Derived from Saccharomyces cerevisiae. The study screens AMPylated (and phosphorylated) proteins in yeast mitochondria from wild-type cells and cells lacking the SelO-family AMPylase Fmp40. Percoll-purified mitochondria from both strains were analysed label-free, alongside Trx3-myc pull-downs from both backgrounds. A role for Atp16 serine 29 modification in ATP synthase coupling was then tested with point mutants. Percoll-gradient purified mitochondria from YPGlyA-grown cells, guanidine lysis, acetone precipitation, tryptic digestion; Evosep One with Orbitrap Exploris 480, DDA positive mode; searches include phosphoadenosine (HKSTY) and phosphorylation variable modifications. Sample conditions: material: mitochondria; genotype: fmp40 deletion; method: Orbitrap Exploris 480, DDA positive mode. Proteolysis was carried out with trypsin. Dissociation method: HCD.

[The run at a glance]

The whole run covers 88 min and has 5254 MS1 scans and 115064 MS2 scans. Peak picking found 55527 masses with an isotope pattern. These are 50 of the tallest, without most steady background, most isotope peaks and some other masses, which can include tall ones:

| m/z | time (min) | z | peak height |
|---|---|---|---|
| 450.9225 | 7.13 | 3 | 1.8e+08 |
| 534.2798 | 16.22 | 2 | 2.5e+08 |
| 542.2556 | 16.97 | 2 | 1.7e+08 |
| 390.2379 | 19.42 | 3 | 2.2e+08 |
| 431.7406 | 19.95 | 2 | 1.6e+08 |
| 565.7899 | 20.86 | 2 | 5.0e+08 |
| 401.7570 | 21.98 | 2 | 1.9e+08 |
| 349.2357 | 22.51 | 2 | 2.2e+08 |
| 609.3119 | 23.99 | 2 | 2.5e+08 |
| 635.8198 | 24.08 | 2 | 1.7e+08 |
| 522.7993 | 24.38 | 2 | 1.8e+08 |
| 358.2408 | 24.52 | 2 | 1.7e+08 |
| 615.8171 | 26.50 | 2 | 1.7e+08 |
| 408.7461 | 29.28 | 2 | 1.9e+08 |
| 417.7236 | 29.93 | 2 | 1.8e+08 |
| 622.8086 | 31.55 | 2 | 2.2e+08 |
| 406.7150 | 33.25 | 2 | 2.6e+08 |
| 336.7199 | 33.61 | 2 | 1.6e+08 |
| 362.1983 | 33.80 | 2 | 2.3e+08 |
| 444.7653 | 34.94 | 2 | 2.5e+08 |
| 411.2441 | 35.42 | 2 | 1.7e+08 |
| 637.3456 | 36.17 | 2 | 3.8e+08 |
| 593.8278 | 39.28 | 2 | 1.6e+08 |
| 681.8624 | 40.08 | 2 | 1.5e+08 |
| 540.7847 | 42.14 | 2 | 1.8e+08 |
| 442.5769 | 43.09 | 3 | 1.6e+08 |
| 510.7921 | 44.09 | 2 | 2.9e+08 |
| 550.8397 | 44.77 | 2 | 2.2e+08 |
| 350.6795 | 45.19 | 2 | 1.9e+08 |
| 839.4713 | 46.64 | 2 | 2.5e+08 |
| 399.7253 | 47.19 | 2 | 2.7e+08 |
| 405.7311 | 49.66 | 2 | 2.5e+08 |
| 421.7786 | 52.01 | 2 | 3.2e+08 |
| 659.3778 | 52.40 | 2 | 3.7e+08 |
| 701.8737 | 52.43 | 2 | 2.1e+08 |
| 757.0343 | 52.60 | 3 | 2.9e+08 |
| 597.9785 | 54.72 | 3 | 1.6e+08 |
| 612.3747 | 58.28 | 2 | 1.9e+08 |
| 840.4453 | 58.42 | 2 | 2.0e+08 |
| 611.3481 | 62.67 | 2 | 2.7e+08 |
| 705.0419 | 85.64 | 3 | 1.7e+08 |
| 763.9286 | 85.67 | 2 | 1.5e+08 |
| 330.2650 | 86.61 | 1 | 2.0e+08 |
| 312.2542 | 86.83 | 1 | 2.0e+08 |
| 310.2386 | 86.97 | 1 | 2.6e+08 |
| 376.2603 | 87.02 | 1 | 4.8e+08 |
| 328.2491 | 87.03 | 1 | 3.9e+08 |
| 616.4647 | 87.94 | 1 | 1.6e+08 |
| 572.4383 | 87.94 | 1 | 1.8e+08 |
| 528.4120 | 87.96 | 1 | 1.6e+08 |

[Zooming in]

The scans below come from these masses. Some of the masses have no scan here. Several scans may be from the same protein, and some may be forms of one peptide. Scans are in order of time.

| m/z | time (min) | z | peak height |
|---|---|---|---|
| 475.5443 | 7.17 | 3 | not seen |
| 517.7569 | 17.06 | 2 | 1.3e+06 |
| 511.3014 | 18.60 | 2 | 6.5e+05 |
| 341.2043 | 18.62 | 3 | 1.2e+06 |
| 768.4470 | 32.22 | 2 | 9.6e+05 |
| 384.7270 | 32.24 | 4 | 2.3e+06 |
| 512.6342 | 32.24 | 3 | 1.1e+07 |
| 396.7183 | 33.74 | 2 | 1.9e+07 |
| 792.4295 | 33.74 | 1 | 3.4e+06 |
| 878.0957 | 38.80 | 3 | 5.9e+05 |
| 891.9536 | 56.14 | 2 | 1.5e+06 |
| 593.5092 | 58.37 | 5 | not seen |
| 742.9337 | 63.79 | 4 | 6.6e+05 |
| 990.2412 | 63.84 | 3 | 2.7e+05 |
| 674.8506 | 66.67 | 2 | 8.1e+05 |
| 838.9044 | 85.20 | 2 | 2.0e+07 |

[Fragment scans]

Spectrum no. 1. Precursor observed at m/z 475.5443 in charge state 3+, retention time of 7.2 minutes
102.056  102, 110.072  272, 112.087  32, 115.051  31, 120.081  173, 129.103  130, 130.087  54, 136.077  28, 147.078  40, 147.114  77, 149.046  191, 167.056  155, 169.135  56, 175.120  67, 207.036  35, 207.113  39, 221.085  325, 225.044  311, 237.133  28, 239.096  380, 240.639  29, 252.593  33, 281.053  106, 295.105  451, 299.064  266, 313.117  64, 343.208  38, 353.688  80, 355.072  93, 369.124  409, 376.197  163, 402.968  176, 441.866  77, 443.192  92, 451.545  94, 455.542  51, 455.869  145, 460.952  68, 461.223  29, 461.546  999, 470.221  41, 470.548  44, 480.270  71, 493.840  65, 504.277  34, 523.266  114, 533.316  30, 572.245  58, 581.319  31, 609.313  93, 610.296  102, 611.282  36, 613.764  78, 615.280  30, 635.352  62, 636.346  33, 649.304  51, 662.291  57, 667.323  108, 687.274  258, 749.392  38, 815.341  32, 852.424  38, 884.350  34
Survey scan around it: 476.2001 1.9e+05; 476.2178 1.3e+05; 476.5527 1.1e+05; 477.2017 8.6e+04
Identified fragments: 102.056 (immonium E), 112.087 (immonium R-NH3), 120.081 (immonium F), 136.077 (b2(2+)), 175.120 (y1), 376.197 (y3), 523.266 (y4), 572.245 (b5), 610.296 (y5), 649.304 (y6-H2O), 667.323 (y6), 687.274 (b6), 815.341 (b8), 884.350 (b9-H2O)
Candidate: NRGDEDAGSFSNR (0.99)

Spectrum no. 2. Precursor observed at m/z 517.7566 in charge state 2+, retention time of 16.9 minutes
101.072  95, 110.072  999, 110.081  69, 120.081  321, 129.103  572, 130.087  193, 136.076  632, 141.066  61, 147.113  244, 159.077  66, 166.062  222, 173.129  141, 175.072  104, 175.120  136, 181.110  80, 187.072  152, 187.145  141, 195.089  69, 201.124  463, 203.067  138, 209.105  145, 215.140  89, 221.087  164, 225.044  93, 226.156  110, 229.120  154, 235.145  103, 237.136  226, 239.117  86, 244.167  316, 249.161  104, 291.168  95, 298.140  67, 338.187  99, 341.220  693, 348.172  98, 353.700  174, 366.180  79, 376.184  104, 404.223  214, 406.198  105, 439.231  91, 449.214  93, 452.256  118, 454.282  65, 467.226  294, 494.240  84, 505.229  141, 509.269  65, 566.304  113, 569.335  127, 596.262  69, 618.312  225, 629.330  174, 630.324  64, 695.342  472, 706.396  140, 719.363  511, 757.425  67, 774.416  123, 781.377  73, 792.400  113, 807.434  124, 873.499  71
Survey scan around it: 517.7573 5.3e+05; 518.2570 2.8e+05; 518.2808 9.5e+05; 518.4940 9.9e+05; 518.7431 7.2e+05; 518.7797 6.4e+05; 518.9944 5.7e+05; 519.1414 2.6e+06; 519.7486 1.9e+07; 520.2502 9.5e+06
Identified fragments: 129.103 (y1-H2O), 130.087 (y1-NH3), 147.113 (y1), 175.072 (a2), 203.067 (b2), 298.140 (b3-H2O), 376.184 (y3), 505.229 (y4), 618.312 (y5), 719.363 (y6)
Candidate: DSITIENDK (0.90)
Apparently also in the isolation window: DLTHVEPPK, charge 2, m/z 518.28; its peaks: 229.120 (b2), 244.167 (y2), 341.220 (y3), 467.226 (b4), 569.335 (y5), 695.342 (b6), 706.396 (y6), 807.434 (y7)

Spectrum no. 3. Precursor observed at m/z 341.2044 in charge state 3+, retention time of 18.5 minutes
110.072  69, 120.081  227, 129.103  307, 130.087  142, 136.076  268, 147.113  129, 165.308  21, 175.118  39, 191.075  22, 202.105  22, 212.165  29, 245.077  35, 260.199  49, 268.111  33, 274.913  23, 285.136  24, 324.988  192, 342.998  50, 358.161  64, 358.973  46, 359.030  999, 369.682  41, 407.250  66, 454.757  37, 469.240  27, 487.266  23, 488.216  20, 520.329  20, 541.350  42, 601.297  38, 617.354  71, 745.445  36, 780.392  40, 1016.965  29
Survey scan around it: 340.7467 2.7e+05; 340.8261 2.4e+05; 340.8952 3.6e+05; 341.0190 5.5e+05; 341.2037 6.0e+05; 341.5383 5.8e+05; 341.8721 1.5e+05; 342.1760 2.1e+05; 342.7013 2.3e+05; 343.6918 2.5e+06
Identified fragments: 129.103 (y1-H2O), 130.087 (y1-NH3), 136.076 (immonium Y), 147.113 (y1), 260.199 (y2), 358.161 (int. DEI), 454.757 (y7(2+)), 617.354 (y5), 745.445 (y6)
Candidate: LYKDEIIK (0.99)

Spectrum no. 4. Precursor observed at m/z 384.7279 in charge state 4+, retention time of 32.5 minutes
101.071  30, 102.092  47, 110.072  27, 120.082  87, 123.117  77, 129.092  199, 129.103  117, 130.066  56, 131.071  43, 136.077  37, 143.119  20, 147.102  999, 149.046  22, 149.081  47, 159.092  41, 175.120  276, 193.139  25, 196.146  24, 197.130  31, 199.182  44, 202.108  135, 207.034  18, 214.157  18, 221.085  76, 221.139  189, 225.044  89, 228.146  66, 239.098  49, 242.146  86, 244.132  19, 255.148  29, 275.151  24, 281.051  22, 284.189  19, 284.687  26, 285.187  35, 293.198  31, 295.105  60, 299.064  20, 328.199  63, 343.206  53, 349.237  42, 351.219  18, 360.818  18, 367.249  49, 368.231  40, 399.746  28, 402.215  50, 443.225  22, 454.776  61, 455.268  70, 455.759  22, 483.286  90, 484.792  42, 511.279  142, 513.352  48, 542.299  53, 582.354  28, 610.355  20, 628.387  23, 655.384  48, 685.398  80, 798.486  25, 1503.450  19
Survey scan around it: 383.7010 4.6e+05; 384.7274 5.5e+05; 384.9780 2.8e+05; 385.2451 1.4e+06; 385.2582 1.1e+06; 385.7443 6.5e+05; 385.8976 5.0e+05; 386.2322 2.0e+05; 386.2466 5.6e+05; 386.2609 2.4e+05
Identified fragments: 101.071 (immonium Q), 159.092 (immonium W), 175.120 (y1), 228.146 (b2), 343.206 (y6(2+)), 367.249 (y3-H2O), 368.231 (y3-NH3), 399.746 (y7(2+)), 454.776 (y8-H2O(2+)), 455.268 (y8-NH3(2+)), 483.286 (a4), 511.279 (b4), 513.352 (y4), 582.354 (a5), 610.355 (b5), 628.387 (y5), 685.398 (y6), 798.486 (y7)
Candidate: RAPWVQLGDKPIR (0.99)

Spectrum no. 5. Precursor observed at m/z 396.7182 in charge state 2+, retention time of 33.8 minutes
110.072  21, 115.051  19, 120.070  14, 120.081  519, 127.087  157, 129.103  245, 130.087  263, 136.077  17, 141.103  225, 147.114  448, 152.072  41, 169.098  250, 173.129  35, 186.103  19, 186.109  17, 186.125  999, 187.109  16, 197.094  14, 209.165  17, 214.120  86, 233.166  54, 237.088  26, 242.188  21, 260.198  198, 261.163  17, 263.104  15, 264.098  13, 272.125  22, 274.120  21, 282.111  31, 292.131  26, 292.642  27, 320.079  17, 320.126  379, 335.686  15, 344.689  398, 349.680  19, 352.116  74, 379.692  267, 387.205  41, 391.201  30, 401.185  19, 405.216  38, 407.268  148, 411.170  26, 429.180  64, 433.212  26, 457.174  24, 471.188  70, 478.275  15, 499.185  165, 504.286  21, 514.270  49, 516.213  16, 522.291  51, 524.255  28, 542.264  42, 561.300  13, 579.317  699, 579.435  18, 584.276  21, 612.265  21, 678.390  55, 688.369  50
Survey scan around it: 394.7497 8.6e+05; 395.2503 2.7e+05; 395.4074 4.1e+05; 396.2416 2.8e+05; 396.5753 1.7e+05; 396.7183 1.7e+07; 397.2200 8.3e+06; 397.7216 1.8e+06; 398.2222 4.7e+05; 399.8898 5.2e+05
Identified fragments: 120.081 (immonium F), 129.103 (y1-H2O), 130.087 (y1-NH3), 147.114 (y1), 186.125 (a2), 197.094 (b2-NH3), 214.120 (b2), 233.166 (int. FI-CO), 242.188 (y2-H2O), 260.198 (y2), 261.163 (int. FI), 263.104 (int. DF), 272.125 (int. VGD), 320.126 (int. GDF), 407.268 (y3), 433.212 (int. GDFI), 504.286 (y4-H2O), 516.213 (b5-NH3), 522.291 (y4), 579.317 (y5), 678.390 (y6)
Candidate: NVGDFIK (0.99)

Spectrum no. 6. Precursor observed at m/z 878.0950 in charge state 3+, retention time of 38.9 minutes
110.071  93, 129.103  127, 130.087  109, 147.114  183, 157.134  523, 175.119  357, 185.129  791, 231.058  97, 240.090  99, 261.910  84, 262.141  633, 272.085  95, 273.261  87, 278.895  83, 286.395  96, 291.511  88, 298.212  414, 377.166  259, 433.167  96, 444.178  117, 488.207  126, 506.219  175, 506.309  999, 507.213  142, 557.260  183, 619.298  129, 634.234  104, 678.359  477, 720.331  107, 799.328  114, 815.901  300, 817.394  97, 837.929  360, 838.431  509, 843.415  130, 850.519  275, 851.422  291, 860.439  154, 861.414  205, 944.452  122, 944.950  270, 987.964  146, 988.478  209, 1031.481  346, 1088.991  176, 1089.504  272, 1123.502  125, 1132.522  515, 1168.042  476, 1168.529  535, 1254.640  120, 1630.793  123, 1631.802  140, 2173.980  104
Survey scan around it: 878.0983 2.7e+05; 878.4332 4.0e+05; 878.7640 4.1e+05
Identified fragments: 129.103 (y1-H2O), 130.087 (y1-NH3), 147.114 (y1), 157.134 (a2), 185.129 (b2), 262.141 (y2), 298.212 (b3), 377.166 (y3), 488.207 (y4-H2O), 506.219 (y4), 619.298 (y5), 720.331 (y6), 815.901 (y14(2+)), 851.422 (y15(2+)), 944.452 (y17(2+)), 944.950 (y17(2+) 13C), 987.964 (y18(2+)), 1031.481 (y19(2+)), 1088.991 (y20(2+)), 1123.502 (y21-H2O(2+)), 1132.522 (y21(2+)), 1168.042 (y22(2+)), 1630.793 (y14), 1631.802 (y14 13C)
Candidate: LAIASDSSGEAPEVNRDSITIEN[Deamidated]DK (0.99)

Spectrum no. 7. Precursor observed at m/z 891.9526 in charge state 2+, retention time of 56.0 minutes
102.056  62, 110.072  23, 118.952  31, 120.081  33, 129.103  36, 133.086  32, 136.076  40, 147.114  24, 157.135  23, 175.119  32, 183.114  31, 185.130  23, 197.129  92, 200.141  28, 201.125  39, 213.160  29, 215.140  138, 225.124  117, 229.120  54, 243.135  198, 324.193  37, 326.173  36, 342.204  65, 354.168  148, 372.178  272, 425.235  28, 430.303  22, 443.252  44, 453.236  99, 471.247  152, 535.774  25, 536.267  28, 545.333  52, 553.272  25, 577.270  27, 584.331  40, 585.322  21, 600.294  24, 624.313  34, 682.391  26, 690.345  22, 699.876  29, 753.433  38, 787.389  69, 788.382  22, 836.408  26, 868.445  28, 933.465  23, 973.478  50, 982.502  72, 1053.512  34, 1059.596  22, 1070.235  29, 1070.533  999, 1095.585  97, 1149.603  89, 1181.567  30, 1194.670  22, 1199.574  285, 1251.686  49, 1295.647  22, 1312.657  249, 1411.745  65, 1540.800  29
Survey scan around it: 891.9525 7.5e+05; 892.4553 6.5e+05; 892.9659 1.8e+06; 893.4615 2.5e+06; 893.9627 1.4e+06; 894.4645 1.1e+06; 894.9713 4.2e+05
Identified fragments: 102.056 (a1), 136.076 (immonium Y), 175.119 (y1), 201.125 (int. EV-CO), 213.160 (int. VL), 215.140 (a2), 225.124 (b2-H2O), 229.120 (int. EV), 243.135 (b2), 324.193 (int. IEV-H2O), 342.204 (int. IEV), 354.168 (b3-H2O), 372.178 (b3), 443.252 (a4), 453.236 (b4-H2O), 471.247 (b4), 535.774 (y9(2+)), 553.272 (y4), 584.331 (b5), 600.294 (y10(2+)), 624.313 (y5), 973.478 (y8), 1053.512 (y9-NH3), 1070.533 (y9), 1181.567 (y10-H2O), 1199.574 (y10), 1312.657 (y11)
Candidate: EIEVLEPSVYAQSYR (0.99)

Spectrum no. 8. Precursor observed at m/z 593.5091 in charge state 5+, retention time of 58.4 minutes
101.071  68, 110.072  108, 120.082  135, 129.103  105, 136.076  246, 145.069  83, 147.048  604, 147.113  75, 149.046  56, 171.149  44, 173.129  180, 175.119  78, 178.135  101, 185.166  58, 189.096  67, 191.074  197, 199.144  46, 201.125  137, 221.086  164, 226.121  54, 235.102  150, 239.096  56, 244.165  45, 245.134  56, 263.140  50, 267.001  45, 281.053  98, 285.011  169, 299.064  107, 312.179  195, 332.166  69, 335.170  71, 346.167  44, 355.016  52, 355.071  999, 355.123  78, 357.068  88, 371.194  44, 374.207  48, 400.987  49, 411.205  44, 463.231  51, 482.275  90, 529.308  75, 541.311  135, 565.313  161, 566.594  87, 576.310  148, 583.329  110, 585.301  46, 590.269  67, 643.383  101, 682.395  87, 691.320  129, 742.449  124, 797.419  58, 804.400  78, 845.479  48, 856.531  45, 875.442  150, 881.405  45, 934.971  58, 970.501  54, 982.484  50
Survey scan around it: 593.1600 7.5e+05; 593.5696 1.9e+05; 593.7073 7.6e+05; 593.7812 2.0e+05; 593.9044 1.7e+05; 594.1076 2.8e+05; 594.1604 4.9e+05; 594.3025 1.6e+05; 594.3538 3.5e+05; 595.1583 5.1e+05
Identified fragments: 101.071 (immonium Q), 110.072 (immonium H), 136.076 (immonium Y), 175.119 (y1), 312.179 (y2), 346.167 (y5(2+)), 482.275 (b4), 565.313 (b5-H2O), 583.329 (b5), 590.269 (y4), 682.395 (b6), 691.320 (y5), 797.419 (b7), 804.400 (y6), 875.442 (y7), 934.971 (y15(2+)), 970.501 (y8-H2O), 982.484 (b9)
Candidate: ERPVTVN[Deamidated]GQIVSRPM[Oxidation]MYLALTYDHR (0.40); ERPVTVNGQIVSRPMM[Oxidation]YLALTYDHR with an M+1 precursor (0.30); ERPVTVNGQIVSRPM[Oxidation]MYLALTYDHR with an M+1 precursor (0.20)

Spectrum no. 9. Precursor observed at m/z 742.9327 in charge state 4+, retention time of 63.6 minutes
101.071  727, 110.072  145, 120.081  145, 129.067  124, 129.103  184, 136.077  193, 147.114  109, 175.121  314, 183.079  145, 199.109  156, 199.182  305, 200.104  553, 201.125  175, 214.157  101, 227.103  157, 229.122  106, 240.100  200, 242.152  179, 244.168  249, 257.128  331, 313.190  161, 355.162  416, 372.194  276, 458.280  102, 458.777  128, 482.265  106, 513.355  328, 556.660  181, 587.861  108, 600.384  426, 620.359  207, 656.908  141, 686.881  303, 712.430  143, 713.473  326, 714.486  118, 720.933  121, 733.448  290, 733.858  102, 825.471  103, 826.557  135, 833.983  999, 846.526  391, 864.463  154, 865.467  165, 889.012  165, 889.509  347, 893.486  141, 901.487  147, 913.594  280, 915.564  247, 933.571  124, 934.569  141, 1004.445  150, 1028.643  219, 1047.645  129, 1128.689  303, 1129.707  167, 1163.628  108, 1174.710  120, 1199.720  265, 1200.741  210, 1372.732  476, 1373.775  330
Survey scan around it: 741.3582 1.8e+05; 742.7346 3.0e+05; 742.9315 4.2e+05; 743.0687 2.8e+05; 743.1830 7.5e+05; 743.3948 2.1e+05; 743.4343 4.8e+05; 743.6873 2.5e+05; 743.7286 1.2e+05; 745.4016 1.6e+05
Identified fragments: 101.071 (immonium Q), 110.072 (immonium H), 175.121 (y1), 199.109 (int. PE-CO), 199.182 (a2), 201.125 (int. IS), 214.157 (int. LQ-CO), 227.103 (int. PE), 242.152 (int. LQ), 257.128 (int. QQ), 313.190 (int. QLA), 355.162 (int. QPE), 458.280 (b8-H2O(2+)), 458.777 (b8-NH3(2+)), 513.355 (y4), 587.861 (b10(2+)), 600.384 (y5), 620.359 (b5), 656.908 (y12(2+)), 712.430 (y13-NH3(2+)), 713.473 (y6), 720.933 (y13(2+)), 733.448 (b6), 825.471 (y15-NH3(2+)), 826.557 (y7), 833.983 (y15(2+)), 846.526 (b7), 889.012 (y16-H2O(2+)), 889.509 (y16-NH3(2+)), 913.594 (y8), 915.564 (b8-H2O), 933.571 (b8), 934.569 (b8 13C), 1028.643 (b9-H2O), 1128.689 (y10), 1174.710 (b10), 1199.720 (y11)
Candidate: LLQQHIISLQQPEQLASQSLLSPLKR (0.99)

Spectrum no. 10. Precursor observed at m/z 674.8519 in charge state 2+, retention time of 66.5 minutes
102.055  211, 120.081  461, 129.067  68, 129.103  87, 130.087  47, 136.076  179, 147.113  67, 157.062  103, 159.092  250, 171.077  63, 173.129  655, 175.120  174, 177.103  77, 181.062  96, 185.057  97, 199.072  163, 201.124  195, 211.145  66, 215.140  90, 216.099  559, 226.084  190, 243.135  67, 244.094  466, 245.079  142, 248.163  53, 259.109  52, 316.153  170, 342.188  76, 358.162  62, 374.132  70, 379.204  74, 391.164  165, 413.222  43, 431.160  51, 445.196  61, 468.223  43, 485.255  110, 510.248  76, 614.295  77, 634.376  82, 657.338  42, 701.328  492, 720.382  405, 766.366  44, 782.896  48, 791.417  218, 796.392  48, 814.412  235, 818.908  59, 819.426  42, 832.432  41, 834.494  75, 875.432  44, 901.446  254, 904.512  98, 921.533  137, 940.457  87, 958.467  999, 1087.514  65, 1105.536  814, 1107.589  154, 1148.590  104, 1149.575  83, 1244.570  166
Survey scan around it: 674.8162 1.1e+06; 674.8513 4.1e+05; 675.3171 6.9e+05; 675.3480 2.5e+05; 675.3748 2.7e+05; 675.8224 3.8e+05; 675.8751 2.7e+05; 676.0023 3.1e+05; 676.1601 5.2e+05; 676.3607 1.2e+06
Identified fragments: 102.055 (immonium E), 129.103 (y1-H2O), 130.087 (y1-NH3), 147.113 (y1), 173.129 (a2), 201.124 (b2), 248.163 (y2), 316.153 (b3), 342.188 (int. PLM), 358.162 (int. LDE), 379.204 (y3), 413.222 (int. APLM), 445.196 (b4), 510.248 (y4), 720.382 (y6), 791.417 (y7), 904.512 (y8), 1148.590 (y10)
Candidate: SLDELAPLMMTK (0.99)
Apparently also in the isolation window: NEFGSLSEYFR, charge 2, m/z 674.82; its peaks: 175.120 (y1), 244.094 (b2), 391.164 (b3), 485.255 (y3), 614.295 (y4), 701.328 (y5), 814.412 (y6), 901.446 (y7), 958.467 (y8), 1105.536 (y9)

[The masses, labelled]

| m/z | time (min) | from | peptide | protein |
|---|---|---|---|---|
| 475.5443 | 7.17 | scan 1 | NRGDEDAGSFSNR | MRPL22 |
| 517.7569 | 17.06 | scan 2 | DSITIENDK | MRPL22 |
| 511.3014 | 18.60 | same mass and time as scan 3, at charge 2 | LYKDEIIK | KGD2 |
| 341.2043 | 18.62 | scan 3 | LYKDEIIK | KGD2 |
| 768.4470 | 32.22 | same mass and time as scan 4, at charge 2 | RAPWVQLGDKPIR | MRPL22 |
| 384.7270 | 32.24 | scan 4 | RAPWVQLGDKPIR | MRPL22 |
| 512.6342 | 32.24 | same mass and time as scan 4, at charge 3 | RAPWVQLGDKPIR | MRPL22 |
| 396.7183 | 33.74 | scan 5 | NVGDFIK | KGD2 |
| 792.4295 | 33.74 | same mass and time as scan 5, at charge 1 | NVGDFIK | KGD2 |
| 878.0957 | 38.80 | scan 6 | LAIASDSSGEAPEVNRDSITIEN[Deamidated]DK | MRPL22 |
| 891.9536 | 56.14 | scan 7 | EIEVLEPSVYAQSYR | MRPL22 |
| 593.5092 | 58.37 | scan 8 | ERPVTVN[Deamidated]GQIVSRPM[Oxidation]MYLALTYDHR (modification uncertain) | KGD2 |
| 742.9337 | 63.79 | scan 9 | LLQQHIISLQQPEQLASQSLLSPLKR | MRPL22 |
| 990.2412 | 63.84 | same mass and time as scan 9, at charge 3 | LLQQHIISLQQPEQLASQSLLSPLKR | MRPL22 |
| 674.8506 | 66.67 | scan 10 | SLDELAPLMMTK | RSM7 |
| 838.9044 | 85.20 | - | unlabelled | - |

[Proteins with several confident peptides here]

- Scans 1, 2, 4, 6, 7 and 9: 6 peptides of Large ribosomal subunit protein uL22m (MRPL22, P53881). These scans cover residues 55-118, 155-169 and 288-300 of its 309 residues.
- Scans 3, 5 and 8: 3 peptides of Dihydrolipoyllysine-residue succinyltransferase component of 2-oxoglutarate dehydrogenase complex, mitochondrial (KGD2, P19262). These scans cover residues 96-102, 278-285 and 412-436 of its 463 residues.